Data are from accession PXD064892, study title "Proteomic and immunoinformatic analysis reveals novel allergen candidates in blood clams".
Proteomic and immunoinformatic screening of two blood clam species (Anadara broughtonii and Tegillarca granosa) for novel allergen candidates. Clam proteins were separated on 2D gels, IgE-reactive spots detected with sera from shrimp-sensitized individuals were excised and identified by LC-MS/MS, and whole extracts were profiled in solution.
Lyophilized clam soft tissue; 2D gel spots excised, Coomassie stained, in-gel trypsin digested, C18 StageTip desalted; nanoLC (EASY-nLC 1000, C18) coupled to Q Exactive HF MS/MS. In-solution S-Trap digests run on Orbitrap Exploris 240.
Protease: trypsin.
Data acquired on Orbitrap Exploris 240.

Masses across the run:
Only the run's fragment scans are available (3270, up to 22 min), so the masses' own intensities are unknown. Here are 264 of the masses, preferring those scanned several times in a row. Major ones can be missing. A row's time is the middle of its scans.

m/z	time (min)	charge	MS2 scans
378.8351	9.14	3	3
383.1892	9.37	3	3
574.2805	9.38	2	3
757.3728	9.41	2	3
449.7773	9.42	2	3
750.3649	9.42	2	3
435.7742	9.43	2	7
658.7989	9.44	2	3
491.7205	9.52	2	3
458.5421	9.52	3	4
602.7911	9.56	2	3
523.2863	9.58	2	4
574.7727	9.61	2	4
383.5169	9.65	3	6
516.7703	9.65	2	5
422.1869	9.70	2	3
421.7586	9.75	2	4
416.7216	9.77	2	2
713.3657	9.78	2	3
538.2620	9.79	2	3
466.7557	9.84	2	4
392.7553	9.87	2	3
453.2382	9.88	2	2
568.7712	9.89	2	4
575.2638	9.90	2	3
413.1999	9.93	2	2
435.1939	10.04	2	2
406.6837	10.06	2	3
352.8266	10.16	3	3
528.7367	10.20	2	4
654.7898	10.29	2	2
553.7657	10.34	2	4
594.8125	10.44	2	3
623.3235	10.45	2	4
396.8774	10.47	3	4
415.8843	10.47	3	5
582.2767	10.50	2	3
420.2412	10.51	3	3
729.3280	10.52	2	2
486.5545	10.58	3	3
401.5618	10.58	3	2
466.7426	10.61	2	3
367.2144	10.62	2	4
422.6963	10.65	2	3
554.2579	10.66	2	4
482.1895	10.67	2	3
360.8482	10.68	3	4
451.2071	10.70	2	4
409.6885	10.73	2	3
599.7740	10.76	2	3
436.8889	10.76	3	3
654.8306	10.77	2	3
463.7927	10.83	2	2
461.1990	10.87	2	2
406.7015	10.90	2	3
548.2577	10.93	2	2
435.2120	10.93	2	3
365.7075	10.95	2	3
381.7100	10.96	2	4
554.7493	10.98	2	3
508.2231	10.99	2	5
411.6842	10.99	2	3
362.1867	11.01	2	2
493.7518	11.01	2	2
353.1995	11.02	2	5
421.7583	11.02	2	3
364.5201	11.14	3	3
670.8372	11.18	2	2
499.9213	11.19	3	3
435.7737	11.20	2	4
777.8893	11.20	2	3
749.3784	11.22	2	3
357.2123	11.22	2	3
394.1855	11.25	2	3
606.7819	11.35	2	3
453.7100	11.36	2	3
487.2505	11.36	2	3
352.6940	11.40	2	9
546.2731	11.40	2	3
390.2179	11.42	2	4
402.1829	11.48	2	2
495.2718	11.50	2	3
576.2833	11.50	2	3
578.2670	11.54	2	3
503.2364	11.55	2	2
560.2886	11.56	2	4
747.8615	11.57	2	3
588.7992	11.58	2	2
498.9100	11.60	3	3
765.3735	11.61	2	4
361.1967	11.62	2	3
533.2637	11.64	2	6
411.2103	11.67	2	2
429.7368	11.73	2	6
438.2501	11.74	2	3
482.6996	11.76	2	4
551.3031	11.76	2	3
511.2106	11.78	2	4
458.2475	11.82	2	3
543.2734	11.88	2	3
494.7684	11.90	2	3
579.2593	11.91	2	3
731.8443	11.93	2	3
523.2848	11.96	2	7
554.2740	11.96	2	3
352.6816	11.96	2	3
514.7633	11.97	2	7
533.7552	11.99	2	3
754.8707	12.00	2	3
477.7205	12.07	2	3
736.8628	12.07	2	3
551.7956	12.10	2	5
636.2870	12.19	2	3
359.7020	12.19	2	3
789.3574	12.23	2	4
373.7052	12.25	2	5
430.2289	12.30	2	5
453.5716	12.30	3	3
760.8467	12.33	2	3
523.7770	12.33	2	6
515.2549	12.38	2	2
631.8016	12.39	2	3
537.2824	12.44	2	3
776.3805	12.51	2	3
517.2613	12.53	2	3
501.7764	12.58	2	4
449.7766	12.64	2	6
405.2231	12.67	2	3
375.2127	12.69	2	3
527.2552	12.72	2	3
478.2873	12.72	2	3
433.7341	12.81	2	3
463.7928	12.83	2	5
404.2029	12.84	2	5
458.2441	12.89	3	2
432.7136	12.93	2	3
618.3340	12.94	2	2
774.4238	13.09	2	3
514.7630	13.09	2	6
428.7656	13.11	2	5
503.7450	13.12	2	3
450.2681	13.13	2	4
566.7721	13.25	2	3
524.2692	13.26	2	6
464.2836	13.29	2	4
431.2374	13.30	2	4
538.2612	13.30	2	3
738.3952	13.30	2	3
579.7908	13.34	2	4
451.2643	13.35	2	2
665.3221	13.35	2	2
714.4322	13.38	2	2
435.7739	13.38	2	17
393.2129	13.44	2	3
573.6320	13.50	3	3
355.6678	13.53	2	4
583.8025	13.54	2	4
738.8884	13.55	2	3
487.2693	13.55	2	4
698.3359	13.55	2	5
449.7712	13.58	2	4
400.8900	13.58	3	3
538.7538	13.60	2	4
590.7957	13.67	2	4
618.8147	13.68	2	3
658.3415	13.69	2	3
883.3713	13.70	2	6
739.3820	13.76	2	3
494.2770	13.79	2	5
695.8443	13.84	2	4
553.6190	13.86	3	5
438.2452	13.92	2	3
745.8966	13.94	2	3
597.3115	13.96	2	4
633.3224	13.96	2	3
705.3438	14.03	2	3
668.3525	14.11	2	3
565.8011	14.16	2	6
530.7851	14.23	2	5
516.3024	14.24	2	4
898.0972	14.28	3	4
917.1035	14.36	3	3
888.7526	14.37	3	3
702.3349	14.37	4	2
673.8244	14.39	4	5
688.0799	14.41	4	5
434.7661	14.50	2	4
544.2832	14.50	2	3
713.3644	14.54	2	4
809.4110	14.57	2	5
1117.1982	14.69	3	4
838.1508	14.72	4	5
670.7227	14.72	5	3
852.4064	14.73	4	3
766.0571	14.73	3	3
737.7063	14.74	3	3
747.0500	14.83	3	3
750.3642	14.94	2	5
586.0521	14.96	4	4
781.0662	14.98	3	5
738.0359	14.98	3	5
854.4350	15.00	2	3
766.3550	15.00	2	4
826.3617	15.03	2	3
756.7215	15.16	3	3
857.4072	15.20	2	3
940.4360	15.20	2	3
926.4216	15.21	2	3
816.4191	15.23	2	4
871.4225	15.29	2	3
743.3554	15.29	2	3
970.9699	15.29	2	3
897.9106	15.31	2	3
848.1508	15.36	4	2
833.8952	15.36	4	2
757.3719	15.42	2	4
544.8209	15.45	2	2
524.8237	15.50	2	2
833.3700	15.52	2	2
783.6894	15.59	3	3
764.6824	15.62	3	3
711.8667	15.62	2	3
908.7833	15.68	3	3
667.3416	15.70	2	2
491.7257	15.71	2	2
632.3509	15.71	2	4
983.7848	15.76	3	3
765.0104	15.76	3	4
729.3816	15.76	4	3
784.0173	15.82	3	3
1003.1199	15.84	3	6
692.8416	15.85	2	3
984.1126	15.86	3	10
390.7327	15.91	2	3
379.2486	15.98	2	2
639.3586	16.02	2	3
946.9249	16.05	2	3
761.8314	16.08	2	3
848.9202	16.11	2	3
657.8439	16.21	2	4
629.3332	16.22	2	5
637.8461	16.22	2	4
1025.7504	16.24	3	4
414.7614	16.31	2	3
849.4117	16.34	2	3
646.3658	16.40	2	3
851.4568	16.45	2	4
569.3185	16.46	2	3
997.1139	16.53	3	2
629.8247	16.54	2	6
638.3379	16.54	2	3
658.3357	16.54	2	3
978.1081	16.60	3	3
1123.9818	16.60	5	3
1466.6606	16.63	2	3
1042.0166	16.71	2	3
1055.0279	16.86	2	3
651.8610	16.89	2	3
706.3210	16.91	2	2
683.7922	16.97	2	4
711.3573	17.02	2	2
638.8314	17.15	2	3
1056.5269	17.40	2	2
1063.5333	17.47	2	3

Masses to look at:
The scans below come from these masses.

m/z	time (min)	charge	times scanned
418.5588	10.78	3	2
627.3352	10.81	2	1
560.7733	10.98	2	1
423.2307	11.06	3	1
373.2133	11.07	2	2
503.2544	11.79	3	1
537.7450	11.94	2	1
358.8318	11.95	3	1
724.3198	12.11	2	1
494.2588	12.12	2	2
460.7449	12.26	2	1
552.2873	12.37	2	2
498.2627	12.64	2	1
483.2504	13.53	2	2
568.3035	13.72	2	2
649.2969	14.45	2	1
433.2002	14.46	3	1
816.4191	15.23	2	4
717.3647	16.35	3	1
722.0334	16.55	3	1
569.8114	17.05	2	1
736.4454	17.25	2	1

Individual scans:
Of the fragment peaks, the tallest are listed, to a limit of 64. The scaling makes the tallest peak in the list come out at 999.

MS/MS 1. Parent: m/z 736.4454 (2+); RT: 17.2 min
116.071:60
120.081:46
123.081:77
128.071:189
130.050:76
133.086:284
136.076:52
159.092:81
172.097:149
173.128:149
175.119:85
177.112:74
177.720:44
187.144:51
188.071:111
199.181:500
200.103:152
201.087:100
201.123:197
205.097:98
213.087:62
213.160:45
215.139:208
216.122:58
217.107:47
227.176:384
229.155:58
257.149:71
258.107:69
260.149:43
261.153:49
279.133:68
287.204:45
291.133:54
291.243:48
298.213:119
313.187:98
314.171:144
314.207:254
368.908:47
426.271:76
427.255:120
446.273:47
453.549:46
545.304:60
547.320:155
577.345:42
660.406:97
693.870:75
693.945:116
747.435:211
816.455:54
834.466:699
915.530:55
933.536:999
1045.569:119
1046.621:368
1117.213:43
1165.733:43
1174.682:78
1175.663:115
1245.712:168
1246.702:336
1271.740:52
Peaks accounted for: 933.536 y9 | 834.466 y8 | 199.181 a2 | 227.176 b2 | 1046.621 y10 | 747.435 y7 | 215.139 internal IT | 201.123 internal SI | 1245.712 y12 | 547.320 y5 | 200.103 internal AQ | 173.128 internal SI-28 | 298.213 b3 | 313.187 internal IAQ | 660.406 y6 | 175.119 y1 | 1174.682 y11 | 426.271 b4 | 915.530 y9-18 | 816.455 y8-18 | 187.144 internal IT-28 | 446.273 y4 | 213.160 internal IV
What it could be: {"LIAQIVSSITASLR": "65%", "LLAQIVSSITASLR": "35%"}

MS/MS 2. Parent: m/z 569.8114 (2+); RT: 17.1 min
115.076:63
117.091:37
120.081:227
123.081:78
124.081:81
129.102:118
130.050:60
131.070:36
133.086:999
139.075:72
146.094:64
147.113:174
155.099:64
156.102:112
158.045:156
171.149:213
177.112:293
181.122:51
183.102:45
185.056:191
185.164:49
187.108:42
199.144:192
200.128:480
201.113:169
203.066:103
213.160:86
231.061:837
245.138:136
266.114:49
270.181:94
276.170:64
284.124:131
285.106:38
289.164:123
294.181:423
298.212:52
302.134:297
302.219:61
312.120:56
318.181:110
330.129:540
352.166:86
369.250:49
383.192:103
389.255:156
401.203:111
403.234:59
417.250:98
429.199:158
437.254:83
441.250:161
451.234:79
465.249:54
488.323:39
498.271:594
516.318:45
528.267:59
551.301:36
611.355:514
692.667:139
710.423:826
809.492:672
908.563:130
Peaks accounted for: 231.061 b2 | 710.423 y6 | 809.492 y7 | 498.271 y4 | 330.129 b3 | 611.355 y5 | 294.181 y2 | 302.134 a3 | 120.081 F immonium | 171.149 internal VV-28 | 199.144 internal VV | 147.113 y1 | 441.250 y3 | 429.199 b4 | 908.563 y8 | 129.102 y1-18 | 401.203 a4 | 318.181 internal IGF | 203.066 a2 | 417.250 internal VIGF | 270.181 internal VIG | 352.166 internal GFF | 213.160 internal VI | 276.170 y2-18 | 528.267 b5 | 312.120 b3-18 | 465.249 internal IGFF | 298.212 internal VVV | 369.250 internal VVIG | 185.164 internal VI-28
What it could be: {"DDVVVIGFFK": "99%"}

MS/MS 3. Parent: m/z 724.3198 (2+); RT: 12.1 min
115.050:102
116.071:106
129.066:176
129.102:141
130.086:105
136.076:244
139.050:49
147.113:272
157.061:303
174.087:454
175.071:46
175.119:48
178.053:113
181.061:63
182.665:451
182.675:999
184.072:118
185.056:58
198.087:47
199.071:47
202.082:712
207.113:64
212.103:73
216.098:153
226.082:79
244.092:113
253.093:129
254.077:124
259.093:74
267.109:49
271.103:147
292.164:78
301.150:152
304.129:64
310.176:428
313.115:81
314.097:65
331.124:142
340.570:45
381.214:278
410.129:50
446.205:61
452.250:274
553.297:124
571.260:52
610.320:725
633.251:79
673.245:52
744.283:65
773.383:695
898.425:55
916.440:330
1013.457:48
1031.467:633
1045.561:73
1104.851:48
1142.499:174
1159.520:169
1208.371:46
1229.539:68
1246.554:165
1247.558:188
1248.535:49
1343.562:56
Peaks accounted for: 610.320 y6 | 202.082 b2 | 773.383 y7 | 1031.467 y9 | 174.087 a2 | 310.176 y2 | 916.440 y8 | 157.061 internal SS-18 | 381.214 y3 | 452.250 y4 | 147.113 y1 | 136.076 Y immonium | 1247.558 y11 isotope | 1142.499 y10-17 | 1159.520 y10 | 1246.554 y11 | 216.098 internal SQ | 301.150 internal GTAA | 271.103 b3-18 | 331.124 internal SQD | 129.102 y1-18 | 553.297 y5 | 184.072 b2-18 | 244.092 internal QD | 130.086 y1-17 | 313.115 internal SQD-18 | 292.164 y2-18 | 259.093 internal DE(me) | 1229.539 y11-17 | 185.056 b2-17 | 898.425 y8-18 | 571.260 y10-18^2 | 1013.457 y9-18 | 198.087 internal SQ-18 | 175.071 internal SS
What it could be: {"NSSQDE(me)YGTAAYK": "90%"}

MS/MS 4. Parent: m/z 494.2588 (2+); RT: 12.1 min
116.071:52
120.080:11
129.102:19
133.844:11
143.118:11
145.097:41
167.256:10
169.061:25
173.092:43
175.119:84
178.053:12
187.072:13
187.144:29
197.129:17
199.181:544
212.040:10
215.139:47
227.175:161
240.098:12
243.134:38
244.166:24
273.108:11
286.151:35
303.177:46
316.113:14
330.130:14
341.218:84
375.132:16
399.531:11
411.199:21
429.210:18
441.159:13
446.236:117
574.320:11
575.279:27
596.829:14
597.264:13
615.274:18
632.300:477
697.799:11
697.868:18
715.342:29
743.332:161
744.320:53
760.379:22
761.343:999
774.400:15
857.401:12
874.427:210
Peaks accounted for: 761.343 y6 | 199.181 a2 | 632.300 y5 | 874.427 y7 | 227.175 b2 | 743.332 y6-18 | 446.236 y3 | 175.119 y1 | 744.320 y6-17 | 215.139 internal LE-28 | 303.177 y2 | 243.134 internal LE | 286.151 y2-17 | 575.279 y4 | 169.061 internal EG-18 | 429.210 y3-17 | 615.274 y5-17 | 330.130 internal GEE(me) | 316.113 internal EGE | 187.072 internal EG | 857.401 y7-17 | 273.108 internal EE(me)
What it could be: {"LLEGEE(me)QR": "90%"}

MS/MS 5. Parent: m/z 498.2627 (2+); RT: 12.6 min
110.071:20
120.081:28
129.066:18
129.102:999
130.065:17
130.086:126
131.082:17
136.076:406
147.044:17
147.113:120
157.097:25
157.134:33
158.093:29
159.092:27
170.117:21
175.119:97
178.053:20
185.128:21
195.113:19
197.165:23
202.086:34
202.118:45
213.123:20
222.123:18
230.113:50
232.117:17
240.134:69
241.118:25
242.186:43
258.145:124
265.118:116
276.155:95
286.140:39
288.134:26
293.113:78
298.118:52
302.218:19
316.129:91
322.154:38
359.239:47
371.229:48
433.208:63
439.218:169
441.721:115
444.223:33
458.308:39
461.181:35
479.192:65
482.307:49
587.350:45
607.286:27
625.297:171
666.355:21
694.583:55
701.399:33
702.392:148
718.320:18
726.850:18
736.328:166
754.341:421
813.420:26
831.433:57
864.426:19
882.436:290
Peaks accounted for: nothing assigned
What it could be: no peptide assigned

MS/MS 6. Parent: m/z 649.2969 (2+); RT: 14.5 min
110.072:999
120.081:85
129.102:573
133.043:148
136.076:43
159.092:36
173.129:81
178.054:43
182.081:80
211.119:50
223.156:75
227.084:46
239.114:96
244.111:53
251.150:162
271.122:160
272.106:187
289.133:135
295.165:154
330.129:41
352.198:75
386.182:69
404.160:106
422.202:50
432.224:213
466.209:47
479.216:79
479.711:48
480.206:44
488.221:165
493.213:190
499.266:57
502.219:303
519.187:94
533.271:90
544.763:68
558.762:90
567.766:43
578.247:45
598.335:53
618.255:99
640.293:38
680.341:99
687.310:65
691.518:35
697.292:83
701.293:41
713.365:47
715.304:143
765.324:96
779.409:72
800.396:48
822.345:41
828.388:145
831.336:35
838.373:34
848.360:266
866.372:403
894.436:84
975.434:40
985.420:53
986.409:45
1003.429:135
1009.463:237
Peaks accounted for: 110.072 H immonium | 866.372 b7 | 502.219 b8^2 | 848.360 b7-18 | 1009.463 y8 | 432.224 y3 | 493.213 b8-18^2 | 272.106 b2-17 | 251.150 internal HL | 271.122 b2-18 | 295.165 y2 | 133.043 a1 | 289.133 b2 | 1003.429 b8 | 404.160 b3 | 680.341 y5 | 618.255 b5 | 239.114 internal TH | 765.324 b6 | 519.187 b4 | 558.762 b9^2 | 533.271 y4 | 120.081 F immonium | 894.436 y7 | 182.081 y1 | 223.156 internal HL-28 | 352.198 internal THL | 779.409 y6 | 386.182 internal FTH | 499.266 internal FTHL | 985.420 b8-18 | 211.119 internal TH-28 | 986.409 b8-17 | 136.076 Y immonium | 330.129 internal DDV | 975.434 a8 | 640.293 precursor-18^2 | 838.373 a7
What it could be: {"C(cam)KDDVFTHLY": "99%"}

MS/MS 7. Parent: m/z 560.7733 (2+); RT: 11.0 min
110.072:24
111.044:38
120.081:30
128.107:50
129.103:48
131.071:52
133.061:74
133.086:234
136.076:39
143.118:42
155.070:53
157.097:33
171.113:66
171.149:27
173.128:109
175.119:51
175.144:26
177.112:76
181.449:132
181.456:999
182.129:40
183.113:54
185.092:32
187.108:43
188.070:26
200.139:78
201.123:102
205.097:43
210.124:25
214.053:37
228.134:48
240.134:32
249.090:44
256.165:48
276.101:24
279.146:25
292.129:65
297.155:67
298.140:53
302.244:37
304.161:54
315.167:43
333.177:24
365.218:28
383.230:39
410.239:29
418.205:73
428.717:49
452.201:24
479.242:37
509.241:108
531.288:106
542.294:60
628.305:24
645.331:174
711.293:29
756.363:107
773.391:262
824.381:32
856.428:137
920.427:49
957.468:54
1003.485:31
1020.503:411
Peaks accounted for: nothing assigned
What it could be: no reliable match

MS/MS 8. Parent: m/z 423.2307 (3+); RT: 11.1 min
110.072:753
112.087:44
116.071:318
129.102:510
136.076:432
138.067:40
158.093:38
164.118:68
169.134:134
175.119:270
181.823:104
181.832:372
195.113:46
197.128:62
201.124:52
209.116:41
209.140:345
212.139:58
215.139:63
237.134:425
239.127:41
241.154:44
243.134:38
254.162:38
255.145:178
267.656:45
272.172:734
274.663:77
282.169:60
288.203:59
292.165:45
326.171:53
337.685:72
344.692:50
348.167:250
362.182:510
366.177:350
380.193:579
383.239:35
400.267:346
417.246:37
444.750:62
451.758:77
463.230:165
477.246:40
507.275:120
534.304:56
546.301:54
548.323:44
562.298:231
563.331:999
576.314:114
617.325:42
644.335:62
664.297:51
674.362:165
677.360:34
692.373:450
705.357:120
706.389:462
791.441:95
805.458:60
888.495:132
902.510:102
Peaks accounted for: 563.331 y4 | 110.072 H immonium | 272.172 y2 | 380.193 b3 | 362.182 b3-18 | 692.373 y5 | 136.076 Y immonium | 237.134 b2 | 400.267 y3 | 209.140 a2 | 175.119 y1 | 255.145 y2-17 | 674.362 y5-18 | 169.134 internal PV-28 | 888.495 y7 | 705.357 b6 | 507.275 y8-18^2 | 576.314 b5 | 791.441 y6 | 337.685 y5-18^2 | 215.139 internal VE(me)-28 | 444.750 y7^2 | 197.128 internal PV | 282.169 y4^2 | 546.301 y4-17 | 326.171 internal PVE | 292.165 internal YK | 548.323 a5 | 112.087 R-17 immonium | 617.325 internal PVEYK | 239.127 b4^2 | 477.246 b4 | 158.093 y1-17 | 254.162 y2-18 | 243.134 internal VE(me) | 383.239 y3-17 | 677.360 a6
What it could be: {"HVE(me)PVEYKPR": "85%"}

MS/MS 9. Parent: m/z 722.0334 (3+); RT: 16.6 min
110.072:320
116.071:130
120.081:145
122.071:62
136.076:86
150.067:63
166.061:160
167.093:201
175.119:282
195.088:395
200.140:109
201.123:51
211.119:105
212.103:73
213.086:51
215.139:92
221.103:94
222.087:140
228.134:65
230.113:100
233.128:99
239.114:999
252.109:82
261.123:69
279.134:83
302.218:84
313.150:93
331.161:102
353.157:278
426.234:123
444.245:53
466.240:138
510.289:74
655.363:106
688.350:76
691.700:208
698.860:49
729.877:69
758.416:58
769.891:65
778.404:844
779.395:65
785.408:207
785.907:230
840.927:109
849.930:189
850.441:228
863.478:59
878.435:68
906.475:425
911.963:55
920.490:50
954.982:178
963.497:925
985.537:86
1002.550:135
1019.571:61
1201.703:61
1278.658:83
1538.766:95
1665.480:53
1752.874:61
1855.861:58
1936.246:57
Peaks accounted for: 239.114 b2 | 963.497 y15^2 | 778.404 y12^2 | 906.475 y14^2 | 110.072 H immonium | 175.119 y1 | 353.157 b3 | 849.930 y13^2 | 954.982 y15-17^2 | 120.081 F immonium | 466.240 b4 | 1002.550 y8-17 | 200.140 internal NL-28 | 840.927 y13-18^2 | 655.363 y5-17 | 211.119 a2 | 233.128 internal PY-28 | 1538.766 y12-17 | 221.103 b2-18 | 136.076 Y immonium | 1278.658 y10-17 | 252.109 internal HN | 688.350 y16^3 | 510.289 y8^2 | 261.123 internal PY | 729.877 y11^2 | 769.891 y12-17^2 | 228.134 internal NL | 1019.571 y8
What it could be: {"THNLE(me)PYFESFINNLRR": "40%"}

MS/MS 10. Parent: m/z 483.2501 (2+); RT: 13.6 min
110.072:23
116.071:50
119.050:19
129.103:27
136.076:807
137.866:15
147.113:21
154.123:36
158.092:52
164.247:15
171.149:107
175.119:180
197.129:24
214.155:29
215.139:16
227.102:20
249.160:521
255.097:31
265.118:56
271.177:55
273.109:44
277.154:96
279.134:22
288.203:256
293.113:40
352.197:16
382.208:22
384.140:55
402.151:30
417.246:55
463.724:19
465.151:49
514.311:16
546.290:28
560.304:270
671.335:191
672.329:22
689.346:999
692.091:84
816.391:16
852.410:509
Peaks accounted for: 689.346 y5 | 136.076 Y immonium | 249.160 a2 | 852.410 y6 | 560.304 y4 | 288.203 y2 | 671.335 y5-18 | 175.119 y1 | 277.154 b2 | 265.118 internal YE-28 | 271.177 y2-17 | 384.140 internal EE(me)E-18 | 417.246 y3 | 158.092 y1-17 | 273.109 internal EE(me) | 293.113 internal YE | 255.097 internal EE(me)-18 | 402.151 internal EE(me)E
What it could be: {"LYEE(me)EIR": "40%", "LYEE(me)ELR": "40%", "IYEE(me)ELR": "5%"}

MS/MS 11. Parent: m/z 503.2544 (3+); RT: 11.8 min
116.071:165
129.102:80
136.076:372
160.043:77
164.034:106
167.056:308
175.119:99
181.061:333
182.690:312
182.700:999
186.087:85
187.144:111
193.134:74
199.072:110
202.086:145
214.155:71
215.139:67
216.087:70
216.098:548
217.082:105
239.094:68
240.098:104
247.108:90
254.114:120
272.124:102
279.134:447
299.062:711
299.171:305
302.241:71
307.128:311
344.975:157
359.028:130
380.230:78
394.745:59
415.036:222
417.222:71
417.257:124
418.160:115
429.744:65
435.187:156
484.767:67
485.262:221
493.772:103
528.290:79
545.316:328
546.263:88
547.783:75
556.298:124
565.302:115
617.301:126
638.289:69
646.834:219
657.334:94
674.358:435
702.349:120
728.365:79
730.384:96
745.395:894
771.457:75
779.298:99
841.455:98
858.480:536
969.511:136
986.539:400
Peaks accounted for: 745.395 y6 | 216.098 b2 | 858.480 y7 | 279.134 internal YE(me)-28 | 674.358 y5 | 986.539 y8 | 136.076 Y immonium | 545.316 y4 | 307.128 internal YE(me) | 485.262 y8-17^2 | 646.834 y10^2 | 435.187 internal QYE(me) | 969.511 y8-17 | 417.257 y3 | 556.298 y9-18^2 | 254.114 internal E(me)Q-18 | 702.349 y11-17^2 | 565.302 y9^2 | 199.072 b2-17 | 493.772 y8^2 | 272.124 internal E(me)Q | 841.455 y7-17 | 657.334 y5-17 | 129.102 y1-18 | 528.290 y4-17 | 728.365 y6-17 | 484.767 y8-18^2 | 429.744 y7^2
What it could be: {"SQYE(me)QLAEQNRK": "90%"}

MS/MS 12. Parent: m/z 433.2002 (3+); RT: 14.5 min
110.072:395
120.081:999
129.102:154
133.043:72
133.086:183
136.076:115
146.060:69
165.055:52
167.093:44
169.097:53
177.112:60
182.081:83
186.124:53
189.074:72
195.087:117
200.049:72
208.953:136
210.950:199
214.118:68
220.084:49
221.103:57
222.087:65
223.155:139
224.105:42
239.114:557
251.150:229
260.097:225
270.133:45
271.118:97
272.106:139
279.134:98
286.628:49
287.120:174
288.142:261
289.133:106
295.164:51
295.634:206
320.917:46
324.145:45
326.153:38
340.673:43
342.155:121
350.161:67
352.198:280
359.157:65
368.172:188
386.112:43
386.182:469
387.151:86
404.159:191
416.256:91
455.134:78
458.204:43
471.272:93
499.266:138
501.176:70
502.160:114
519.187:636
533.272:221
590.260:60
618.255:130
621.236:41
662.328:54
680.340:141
Same neutral mass as scan 6, at another charge and at about the same time. Recurring here: scan 6's b2, b3, b4, b5, y1, y2, y4 and y5.
Peaks accounted for: 120.081 F immonium | 519.187 b4 | 239.114 internal TH | 386.182 internal FTH | 110.072 H immonium | 352.198 internal THL | 251.150 internal HL | 260.097 b4^2 | 533.272 y4 | 404.159 b3 | 368.172 internal FTH-18 | 680.340 y5 | 272.106 b2-17 | 223.155 internal HL-28 | 499.266 internal FTHL | 618.255 b5 | 136.076 Y immonium | 502.160 b4-17 | 289.133 b2 | 182.081 y1 | 133.043 a1 | 501.176 b4-18 | 359.157 internal KDD | 590.260 a5 | 221.103 internal TH-18 | 662.328 y5-18 | 295.164 y2 | 340.673 y5^2
What it could be: {"C(cam)KDDVFTHLY": "99%"}

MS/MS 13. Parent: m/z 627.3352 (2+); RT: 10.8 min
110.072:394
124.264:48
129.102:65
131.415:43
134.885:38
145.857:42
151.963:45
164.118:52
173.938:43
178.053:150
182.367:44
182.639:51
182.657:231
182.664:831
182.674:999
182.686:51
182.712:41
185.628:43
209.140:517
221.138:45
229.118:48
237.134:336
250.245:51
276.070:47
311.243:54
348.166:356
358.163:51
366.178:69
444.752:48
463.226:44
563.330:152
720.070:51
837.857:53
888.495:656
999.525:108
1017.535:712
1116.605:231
Against scan 8, the neutral mass is about 14.01 Da lighter. Shared peaks include that scan's b2, y4, y7 and y7^2. Moved by the same mass: that scan's b3 to 366.178, b4 to 463.226.
Peaks accounted for: 1017.535 y8 | 888.495 y7 | 209.140 a2 | 110.072 H immonium | 348.166 b3-18 | 237.134 b2 | 1116.605 y9 | 563.330 y4 | 999.525 y8-18 | 366.178 b3 | 229.118 internal VE | 444.752 y7^2 | 463.226 b4
What it could be: {"HVEPVEYKPR": "99%"}

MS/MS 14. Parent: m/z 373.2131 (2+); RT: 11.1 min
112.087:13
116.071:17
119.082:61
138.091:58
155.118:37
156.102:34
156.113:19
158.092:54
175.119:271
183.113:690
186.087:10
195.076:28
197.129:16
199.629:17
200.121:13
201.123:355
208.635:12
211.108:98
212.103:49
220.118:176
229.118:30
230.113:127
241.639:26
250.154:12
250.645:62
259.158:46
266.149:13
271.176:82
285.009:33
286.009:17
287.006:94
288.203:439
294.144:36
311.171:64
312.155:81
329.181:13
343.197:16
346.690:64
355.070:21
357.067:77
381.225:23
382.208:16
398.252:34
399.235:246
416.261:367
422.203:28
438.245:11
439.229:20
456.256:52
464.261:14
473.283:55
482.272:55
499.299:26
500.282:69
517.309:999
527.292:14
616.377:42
Peaks accounted for: 517.309 y5 | 288.203 y2 | 416.261 y4 | 201.123 a2 | 175.119 y1 | 399.235 y4-17 | 230.113 internal TGA | 211.108 b2-18 | 271.176 y2-17 | 312.155 b3-18 | 500.282 y5-17 | 250.645 y5-17^2 | 158.092 y1-17 | 212.103 internal TGA-18 | 259.158 y5^2 | 616.377 y6 | 398.252 y4-18 | 229.118 b2 | 499.299 y5-18 | 343.197 internal TGAL | 200.121 y4-17^2 | 112.087 R-17 immonium | 329.181 internal VTGA | 250.154 y5-18^2 | 208.635 y4^2
What it could be: {"EVTGALR": "80%"}

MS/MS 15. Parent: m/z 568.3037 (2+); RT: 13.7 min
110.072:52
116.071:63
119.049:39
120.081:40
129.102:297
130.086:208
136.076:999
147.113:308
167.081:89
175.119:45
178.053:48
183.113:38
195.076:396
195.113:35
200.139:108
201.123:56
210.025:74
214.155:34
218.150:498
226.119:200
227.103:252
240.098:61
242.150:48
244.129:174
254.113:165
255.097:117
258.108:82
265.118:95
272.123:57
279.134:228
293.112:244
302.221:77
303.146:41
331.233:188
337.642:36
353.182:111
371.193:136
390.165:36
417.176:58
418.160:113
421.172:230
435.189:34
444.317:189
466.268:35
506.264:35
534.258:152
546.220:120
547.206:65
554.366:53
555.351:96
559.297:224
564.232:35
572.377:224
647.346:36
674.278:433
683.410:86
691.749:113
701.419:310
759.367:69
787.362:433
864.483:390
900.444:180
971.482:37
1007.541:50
Peaks accounted for: 136.076 Y immonium | 218.150 y2 | 787.362 b6-18 | 674.278 b5-18 | 864.483 y7 | 701.419 y6 | 147.113 y1 | 129.102 y1-18 | 293.112 internal YE | 421.172 internal YEQ | 559.297 precursor-18^2 | 572.377 y5 | 130.086 y1-17 | 444.317 y4 | 331.233 y3 | 900.444 b7-18 | 244.129 a2 | 254.113 b2-18 | 534.258 internal YEQL | 371.193 internal EQL | 546.220 b4-18 | 255.097 b2-17 | 418.160 b3-17 | 353.182 internal EQL-18 | 200.139 y2-18 | 555.351 y5-17 | 265.118 internal YE-28 | 683.410 y6-18 | 258.108 internal EQ | 547.206 b4-17 | 240.098 internal EQ-18 | 417.176 b3-18 | 272.123 b2 | 201.123 y2-17 | 1007.541 y8 | 242.150 internal QL | 971.482 b8-18 | 564.232 b4 | 214.155 internal QL-28 | 435.189 b3
What it could be: {"QE(me)YEQLIAK": "90%"}

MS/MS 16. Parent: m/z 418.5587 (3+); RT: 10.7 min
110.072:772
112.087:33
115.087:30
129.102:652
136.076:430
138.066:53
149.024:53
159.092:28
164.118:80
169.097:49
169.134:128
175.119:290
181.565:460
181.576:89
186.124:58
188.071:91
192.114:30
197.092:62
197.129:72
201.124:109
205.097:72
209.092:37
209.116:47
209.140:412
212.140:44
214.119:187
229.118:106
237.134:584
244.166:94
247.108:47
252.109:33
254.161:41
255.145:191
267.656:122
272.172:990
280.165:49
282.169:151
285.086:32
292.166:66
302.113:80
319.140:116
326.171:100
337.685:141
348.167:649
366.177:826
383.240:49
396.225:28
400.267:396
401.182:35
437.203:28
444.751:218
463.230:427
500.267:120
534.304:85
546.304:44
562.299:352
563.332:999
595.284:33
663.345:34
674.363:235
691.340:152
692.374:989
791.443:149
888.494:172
Same neutral mass as scan 13, in a different charge state and at about the same time. Recurring here: scan 13's b2, b3, b4, y4, y7 and y7^2.
Peaks accounted for: 563.332 y4 | 272.172 y2 | 692.374 y5 | 366.177 b3 | 110.072 H immonium | 348.167 b3-18 | 237.134 b2 | 136.076 Y immonium | 463.230 b4 | 209.140 a2 | 400.267 y3 | 562.299 b5 | 175.119 y1 | 674.363 y5-18 | 444.751 y7^2 | 255.145 y2-17 | 888.494 y7 | 691.340 b6 | 282.169 y4^2 | 791.443 y6 | 337.685 y5-18^2 | 169.134 internal PV-28 | 500.267 y8-18^2 | 201.124 internal VE-28 | 229.118 internal VE | 326.171 internal VEP | 534.304 a5 | 197.129 internal PV | 292.166 internal YK | 383.240 y3-17 | 546.304 y4-17 | 254.161 y2-18 | 663.345 a6 | 112.087 R-17 immonium | 396.225 y6^2
What it could be: {"HVEPVEYKPR": "99%"}

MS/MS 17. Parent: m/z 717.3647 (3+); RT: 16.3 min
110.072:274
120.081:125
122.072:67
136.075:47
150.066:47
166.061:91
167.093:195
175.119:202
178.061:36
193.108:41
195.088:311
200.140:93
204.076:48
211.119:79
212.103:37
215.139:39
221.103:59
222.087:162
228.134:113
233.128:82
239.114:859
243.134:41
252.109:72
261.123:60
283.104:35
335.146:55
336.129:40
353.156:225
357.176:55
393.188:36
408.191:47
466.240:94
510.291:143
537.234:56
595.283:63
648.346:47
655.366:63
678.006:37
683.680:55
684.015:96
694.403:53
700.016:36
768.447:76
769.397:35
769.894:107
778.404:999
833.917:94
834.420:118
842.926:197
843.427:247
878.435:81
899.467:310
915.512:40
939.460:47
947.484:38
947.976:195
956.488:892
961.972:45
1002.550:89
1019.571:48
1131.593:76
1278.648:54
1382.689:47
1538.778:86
Peaks accounted for: 778.404 y12^2 | 956.488 y15^2 | 239.114 b2 | 899.467 y14^2 | 110.072 H immonium | 843.427 y13^2 isotope | 353.156 b3 | 175.119 y1 | 842.926 y13^2 | 947.976 y15-17^2 | 510.291 y8^2 | 120.081 F immonium | 834.420 y13-18^2 isotope | 228.134 internal NL | 769.894 y12-17^2 | 684.015 y16^3 isotope | 833.917 y13-18^2 | 466.240 b4 | 200.140 internal NL-28 | 1002.550 y8-17 | 1538.778 y12-17 | 233.128 internal PY-28 | 211.119 a2 | 1131.593 y9-17 | 768.447 y6-17 | 252.109 internal HN | 655.366 y5-17 | 595.283 b5 | 261.123 internal PY | 221.103 b2-18 | 537.234 internal EPYF | 357.176 internal NLE | 335.146 b3-18 | 683.680 y16^3 | 1278.648 y10-17 | 1019.571 y8 | 408.191 internal PYF | 648.346 y10^2 | 136.075 Y immonium | 243.134 internal LE | 336.129 b3-17 | 915.512 y7-17 | 215.139 internal LE-28 | 947.484 y15-18^2 | 769.397 y12-18^2
What it could be: {"THNLEPYFESFINNLRR": "90%"}

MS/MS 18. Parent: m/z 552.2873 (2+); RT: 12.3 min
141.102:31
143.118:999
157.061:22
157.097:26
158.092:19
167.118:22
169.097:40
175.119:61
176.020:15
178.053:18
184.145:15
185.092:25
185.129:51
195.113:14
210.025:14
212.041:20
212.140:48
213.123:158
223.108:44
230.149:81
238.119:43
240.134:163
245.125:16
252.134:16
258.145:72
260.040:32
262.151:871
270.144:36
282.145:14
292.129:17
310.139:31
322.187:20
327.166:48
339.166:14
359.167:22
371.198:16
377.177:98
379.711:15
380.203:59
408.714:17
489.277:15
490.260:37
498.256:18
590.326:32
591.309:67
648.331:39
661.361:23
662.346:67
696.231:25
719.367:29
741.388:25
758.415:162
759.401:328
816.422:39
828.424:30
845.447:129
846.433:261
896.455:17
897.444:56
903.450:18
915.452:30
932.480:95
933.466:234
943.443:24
Peaks accounted for: 759.401 y6 | 846.433 y7 | 240.134 b3-18 | 230.149 a3 | 258.145 b3 | 662.346 y5 | 380.203 y6^2 | 327.166 b4-18 | 828.424 b8 | 741.388 y6-18 | 903.450 y8 | 371.198 y6-18^2
What it could be: {"LSGSPETREK": "75%", "AVSSADVEVAR": "10%"}

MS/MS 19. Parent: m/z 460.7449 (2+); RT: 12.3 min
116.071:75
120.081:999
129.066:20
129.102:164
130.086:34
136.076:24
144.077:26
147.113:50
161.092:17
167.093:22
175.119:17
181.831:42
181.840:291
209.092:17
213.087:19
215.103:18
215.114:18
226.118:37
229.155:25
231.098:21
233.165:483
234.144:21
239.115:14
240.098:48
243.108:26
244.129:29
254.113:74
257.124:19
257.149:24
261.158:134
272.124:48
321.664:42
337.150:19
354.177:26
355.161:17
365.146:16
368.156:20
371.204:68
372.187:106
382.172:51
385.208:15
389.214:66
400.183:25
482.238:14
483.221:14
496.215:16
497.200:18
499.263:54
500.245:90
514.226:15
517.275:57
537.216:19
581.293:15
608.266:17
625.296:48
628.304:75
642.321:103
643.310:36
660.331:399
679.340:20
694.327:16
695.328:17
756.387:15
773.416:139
Peaks accounted for: 120.081 F immonium | 233.165 a2 | 660.331 b5 | 129.102 y1-18 | 773.416 y6 | 261.158 b2 | 372.187 y3-17 | 642.321 b5-18 | 500.245 y4-17 | 254.113 internal E(me)Q-18 | 371.204 y3-18 | 389.214 y3 | 517.275 y4 | 499.263 y4-18 | 382.172 internal E(me)QQ-18 | 147.113 y1 | 272.124 internal E(me)Q | 321.664 y5-18^2 | 643.310 b5-17 | 130.086 y1-17 | 244.129 y2-17 | 243.108 internal QN | 229.155 internal LE(me)-28 | 400.183 internal E(me)QQ | 257.149 internal LE(me) | 257.124 internal QQ | 215.114 internal QN-28 | 385.208 internal LE(me)Q | 756.387 y6-17 | 514.226 internal E(me)QQN
What it could be: {"FLE(me)QQNK": "90%"}

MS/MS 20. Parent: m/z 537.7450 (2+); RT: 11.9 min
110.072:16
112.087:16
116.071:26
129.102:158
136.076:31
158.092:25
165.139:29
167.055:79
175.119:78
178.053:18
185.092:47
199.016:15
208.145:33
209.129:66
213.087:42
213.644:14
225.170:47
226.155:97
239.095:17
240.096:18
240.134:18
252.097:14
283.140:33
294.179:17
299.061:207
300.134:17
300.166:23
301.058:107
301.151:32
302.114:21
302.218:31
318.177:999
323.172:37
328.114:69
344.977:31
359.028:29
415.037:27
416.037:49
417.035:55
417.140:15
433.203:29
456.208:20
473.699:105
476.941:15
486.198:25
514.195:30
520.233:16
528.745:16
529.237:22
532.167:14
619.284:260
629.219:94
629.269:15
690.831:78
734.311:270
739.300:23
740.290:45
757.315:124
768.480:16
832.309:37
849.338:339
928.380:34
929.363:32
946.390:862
Peaks accounted for: 318.177 y2 | 946.390 y7 | 849.338 y6 | 734.311 y5 | 619.284 y4 | 757.315 b6 | 473.699 y7^2 | 226.155 b2 | 629.219 internal PDDWD | 175.119 y1 | 328.114 internal PDD | 209.129 b2-17 | 185.092 internal PD-28 | 740.290 b6-17 | 213.087 internal PD | 323.172 b3-18 | 832.309 y6-17 | 928.380 y7-18 | 208.145 b2-18 | 301.151 y2-17 | 929.363 y7-17 | 514.195 internal PDDW | 433.203 y3 | 158.092 y1-17 | 739.300 b6-18 | 300.166 y2-18 | 529.237 precursor-17^2 | 302.114 internal DW | 456.208 b4 | 528.745 precursor-18^2 | 112.087 R-17 immonium | 417.140 internal DDW | 532.167 internal DDWD
What it could be: {"KPDDWDE(me)R": "90%"}

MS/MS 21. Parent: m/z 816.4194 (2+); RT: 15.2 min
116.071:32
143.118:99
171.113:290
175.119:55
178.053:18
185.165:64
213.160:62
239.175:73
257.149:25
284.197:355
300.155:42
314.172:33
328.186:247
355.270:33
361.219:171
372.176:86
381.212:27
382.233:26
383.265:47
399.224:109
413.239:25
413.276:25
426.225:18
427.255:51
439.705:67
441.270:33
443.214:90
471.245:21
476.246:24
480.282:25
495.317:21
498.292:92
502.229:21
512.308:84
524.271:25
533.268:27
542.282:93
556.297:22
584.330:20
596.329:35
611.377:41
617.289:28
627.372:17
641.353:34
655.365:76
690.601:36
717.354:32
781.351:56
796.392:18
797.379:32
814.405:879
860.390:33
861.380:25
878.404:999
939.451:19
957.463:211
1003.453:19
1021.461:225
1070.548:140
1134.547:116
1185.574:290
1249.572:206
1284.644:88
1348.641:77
Peaks accounted for: 878.404 y8 | 814.405 y8-64 | 284.197 b3 | 171.113 b2 | 1185.574 y11-64 | 328.186 internal LVD | 1021.461 y9 | 957.463 y9-64 | 1249.572 y11 | 361.219 y3 | 1070.548 y10-64 | 1134.547 y10 | 143.118 a2 | 498.292 b5 | 1284.644 y12-64 | 372.176 internal DLE(me) | 1348.641 y12 | 439.705 y8^2 | 185.165 internal VL-28 | 213.160 internal VL | 781.351 y7 | 175.119 y1 | 427.255 internal VLVD | 383.265 b4 | 611.377 b6 | 441.270 internal LVDL | 355.270 a4 | 860.390 y8-18 | 717.354 y7-64 | 480.282 b5-18 | 257.149 internal LE(me) | 861.380 y8-17 | 476.246 y4 | 471.245 internal VDLE(me) | 502.229 y9-18^2 | 1003.453 y9-18
What it could be: {"AVLVDLE(me)PGTM(ox)DSVR": "85%"}

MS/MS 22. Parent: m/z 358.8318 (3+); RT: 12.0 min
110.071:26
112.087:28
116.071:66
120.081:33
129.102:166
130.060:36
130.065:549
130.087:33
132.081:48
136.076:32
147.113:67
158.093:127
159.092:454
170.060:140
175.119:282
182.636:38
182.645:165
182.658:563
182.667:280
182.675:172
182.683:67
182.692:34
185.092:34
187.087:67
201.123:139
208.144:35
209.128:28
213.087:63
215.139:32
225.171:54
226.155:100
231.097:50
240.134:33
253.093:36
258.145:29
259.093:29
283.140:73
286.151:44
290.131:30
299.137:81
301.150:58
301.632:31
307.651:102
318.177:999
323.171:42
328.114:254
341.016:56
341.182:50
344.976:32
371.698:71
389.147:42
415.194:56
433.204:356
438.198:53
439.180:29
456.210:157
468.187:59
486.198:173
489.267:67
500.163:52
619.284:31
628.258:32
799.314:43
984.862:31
The same neutral mass as scan 20, at another charge and at about the same time. The peaks in common include scan 20's b2, b4, y1, y2, y3 and y4.
Peaks accounted for: 318.177 y2 | 159.092 W immonium | 433.204 y3 | 175.119 y1 | 328.114 internal PDD | 456.210 b4 | 158.093 y1-17 | 226.155 b2 | 301.150 y2-17 | 415.194 y3-18 | 438.198 b4-18 | 341.182 b3 | 323.171 b3-18 | 208.144 b2-18 | 301.632 y4-17^2 | 619.284 y4 | 439.180 b4-17 | 209.128 b2-17 | 112.087 R-17 immonium
What it could be: {"KPDDWDE(me)R": "90%"}

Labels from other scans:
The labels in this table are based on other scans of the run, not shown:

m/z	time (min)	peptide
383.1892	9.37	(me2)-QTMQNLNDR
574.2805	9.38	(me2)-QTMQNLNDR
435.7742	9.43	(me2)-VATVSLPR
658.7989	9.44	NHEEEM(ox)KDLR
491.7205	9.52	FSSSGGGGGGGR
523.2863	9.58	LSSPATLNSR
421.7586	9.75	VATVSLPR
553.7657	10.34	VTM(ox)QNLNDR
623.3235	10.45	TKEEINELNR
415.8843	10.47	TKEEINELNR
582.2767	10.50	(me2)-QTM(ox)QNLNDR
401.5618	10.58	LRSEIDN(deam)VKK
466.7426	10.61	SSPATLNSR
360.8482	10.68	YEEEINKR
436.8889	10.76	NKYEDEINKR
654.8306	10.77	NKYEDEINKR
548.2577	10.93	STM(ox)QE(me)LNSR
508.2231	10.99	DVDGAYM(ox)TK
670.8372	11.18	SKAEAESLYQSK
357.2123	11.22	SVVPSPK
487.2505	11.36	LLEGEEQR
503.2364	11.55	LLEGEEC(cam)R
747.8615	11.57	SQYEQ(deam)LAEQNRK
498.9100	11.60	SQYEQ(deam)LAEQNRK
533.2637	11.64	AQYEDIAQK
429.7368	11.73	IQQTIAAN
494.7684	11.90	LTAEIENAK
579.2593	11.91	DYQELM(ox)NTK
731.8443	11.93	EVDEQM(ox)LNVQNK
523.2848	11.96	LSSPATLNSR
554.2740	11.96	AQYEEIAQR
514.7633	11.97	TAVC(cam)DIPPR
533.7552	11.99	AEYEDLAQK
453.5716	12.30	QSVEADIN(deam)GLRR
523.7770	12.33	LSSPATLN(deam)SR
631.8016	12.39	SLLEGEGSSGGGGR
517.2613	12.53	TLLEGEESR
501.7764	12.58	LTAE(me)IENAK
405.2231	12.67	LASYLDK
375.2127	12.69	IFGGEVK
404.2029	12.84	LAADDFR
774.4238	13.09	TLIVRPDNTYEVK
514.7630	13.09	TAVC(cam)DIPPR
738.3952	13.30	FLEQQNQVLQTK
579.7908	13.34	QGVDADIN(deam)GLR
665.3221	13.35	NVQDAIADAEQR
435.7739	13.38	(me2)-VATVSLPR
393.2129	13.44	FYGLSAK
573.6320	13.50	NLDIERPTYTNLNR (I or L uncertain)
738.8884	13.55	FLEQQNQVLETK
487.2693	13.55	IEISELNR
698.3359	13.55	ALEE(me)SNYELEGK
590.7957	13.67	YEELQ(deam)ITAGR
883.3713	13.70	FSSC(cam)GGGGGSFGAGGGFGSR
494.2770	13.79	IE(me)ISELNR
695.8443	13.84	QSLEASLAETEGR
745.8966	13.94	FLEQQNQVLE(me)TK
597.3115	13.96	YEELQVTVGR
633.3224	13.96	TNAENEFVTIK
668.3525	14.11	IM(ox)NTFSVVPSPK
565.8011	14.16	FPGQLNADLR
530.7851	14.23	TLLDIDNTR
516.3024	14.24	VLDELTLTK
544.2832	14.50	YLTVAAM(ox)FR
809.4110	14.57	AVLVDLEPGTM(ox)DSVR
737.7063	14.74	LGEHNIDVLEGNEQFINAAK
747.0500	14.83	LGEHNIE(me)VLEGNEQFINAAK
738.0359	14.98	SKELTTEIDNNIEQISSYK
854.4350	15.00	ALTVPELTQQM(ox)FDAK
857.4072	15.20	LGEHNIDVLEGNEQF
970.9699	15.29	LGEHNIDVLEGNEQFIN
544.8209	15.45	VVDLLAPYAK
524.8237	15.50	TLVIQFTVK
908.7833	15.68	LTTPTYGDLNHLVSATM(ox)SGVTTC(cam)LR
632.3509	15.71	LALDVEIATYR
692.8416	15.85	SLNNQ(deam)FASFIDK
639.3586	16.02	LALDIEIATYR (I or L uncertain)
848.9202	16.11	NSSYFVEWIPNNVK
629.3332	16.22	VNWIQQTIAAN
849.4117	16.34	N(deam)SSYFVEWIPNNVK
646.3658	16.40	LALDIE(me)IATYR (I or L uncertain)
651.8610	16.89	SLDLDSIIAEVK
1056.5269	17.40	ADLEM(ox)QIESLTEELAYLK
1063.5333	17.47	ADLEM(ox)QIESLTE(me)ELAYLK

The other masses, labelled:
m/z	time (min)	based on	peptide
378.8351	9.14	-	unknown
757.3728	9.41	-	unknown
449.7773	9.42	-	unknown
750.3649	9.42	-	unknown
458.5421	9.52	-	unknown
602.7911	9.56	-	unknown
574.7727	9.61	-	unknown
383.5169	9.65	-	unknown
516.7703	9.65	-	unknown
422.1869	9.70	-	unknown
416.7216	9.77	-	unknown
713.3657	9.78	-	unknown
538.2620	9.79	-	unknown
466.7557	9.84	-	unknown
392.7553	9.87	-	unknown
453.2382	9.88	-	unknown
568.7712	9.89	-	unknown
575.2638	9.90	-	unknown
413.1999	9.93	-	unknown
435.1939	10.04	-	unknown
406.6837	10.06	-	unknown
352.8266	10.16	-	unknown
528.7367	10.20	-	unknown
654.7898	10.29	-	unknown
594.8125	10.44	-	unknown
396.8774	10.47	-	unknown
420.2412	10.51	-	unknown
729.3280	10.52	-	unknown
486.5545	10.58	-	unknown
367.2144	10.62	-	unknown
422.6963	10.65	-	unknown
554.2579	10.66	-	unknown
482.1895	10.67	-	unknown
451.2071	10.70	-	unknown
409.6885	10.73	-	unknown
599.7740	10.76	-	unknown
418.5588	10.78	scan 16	HVEPVEYKPR
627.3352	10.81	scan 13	HVEPVEYKPR
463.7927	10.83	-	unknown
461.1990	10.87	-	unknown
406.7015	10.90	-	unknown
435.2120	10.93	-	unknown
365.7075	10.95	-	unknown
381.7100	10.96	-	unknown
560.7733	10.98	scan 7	unknown
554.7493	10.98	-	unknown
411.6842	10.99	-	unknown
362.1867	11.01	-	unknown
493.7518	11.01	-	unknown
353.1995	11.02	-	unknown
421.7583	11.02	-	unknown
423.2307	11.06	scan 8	HVE(me)PVEYKPR
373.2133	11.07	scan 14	EVTGALR (uncertain)
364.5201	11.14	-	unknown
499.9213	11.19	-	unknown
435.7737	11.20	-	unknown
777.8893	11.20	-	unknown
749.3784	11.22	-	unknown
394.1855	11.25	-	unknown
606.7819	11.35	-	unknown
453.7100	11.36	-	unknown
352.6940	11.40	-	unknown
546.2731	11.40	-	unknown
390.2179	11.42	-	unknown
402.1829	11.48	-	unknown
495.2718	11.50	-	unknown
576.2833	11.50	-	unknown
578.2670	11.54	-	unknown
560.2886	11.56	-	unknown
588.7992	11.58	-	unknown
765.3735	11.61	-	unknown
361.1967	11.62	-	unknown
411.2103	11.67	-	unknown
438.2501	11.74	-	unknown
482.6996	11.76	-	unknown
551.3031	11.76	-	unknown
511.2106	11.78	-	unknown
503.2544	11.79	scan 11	SQYE(me)QLAEQNRK
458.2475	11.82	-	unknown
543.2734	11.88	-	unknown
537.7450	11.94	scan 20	KPDDWDE(me)R
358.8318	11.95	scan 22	KPDDWDE(me)R
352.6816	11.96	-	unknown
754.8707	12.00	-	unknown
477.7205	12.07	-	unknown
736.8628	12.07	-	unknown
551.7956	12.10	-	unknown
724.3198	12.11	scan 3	NSSQDE(me)YGTAAYK
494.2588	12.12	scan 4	LLEGEE(me)QR
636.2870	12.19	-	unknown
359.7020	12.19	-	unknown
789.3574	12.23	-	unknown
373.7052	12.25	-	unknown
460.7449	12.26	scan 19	FLE(me)QQNK
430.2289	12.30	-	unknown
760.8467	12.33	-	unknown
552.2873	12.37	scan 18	LSGSPETREK (uncertain)
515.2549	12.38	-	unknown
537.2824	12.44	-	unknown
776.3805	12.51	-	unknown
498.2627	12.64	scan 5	unknown
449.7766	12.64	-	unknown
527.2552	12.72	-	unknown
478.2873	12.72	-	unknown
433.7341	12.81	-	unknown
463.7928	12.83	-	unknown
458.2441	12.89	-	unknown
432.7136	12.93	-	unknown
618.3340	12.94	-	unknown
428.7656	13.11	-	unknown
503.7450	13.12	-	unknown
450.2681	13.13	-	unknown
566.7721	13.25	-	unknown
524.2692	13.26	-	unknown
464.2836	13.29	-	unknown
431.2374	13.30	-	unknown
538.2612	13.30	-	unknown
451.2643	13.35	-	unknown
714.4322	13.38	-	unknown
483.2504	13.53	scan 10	LYEE(me)EIR (I or L uncertain)
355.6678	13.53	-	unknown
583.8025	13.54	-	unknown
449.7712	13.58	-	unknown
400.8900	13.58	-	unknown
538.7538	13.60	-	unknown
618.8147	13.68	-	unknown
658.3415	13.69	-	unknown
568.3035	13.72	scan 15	QE(me)YEQLIAK
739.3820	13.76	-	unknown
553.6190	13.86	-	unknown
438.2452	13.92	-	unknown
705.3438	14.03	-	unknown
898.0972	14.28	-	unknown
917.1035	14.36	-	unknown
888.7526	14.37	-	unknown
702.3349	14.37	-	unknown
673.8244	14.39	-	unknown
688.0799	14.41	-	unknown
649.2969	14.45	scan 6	C(cam)KDDVFTHLY
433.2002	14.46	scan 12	C(cam)KDDVFTHLY
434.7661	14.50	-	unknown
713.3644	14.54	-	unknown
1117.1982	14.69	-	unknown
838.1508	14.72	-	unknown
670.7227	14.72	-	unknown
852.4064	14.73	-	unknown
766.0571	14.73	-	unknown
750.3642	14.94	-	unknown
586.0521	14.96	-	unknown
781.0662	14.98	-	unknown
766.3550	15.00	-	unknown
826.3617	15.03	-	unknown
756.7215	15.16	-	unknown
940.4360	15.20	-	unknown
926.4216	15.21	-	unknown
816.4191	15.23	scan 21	AVLVDLE(me)PGTM(ox)DSVR
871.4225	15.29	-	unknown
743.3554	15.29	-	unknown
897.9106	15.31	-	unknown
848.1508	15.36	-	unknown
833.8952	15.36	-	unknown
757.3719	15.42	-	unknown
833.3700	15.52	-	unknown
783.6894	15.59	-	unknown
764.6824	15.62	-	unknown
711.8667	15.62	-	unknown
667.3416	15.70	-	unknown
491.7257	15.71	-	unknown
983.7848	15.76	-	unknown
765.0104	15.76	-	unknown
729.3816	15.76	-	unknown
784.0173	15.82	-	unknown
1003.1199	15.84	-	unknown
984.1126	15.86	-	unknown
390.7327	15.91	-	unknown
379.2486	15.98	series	likely an ethoxylated polymer, in a series 44.026 Da apart in neutral mass
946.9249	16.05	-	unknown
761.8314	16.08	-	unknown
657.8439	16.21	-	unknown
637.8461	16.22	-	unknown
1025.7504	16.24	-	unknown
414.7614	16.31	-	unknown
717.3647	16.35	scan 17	THNLEPYFESFINNLRR
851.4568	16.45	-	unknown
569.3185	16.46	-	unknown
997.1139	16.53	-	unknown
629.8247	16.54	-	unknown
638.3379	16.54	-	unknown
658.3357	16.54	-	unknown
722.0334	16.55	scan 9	THNLE(me)PYFESFINNLRR (only a guess)
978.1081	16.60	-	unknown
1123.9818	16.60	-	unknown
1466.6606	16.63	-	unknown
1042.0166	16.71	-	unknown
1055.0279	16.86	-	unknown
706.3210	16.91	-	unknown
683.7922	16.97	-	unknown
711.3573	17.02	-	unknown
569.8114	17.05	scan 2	DDVVVIGFFK
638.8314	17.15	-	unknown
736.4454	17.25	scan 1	LIAQIVSSITASLR (I or L uncertain)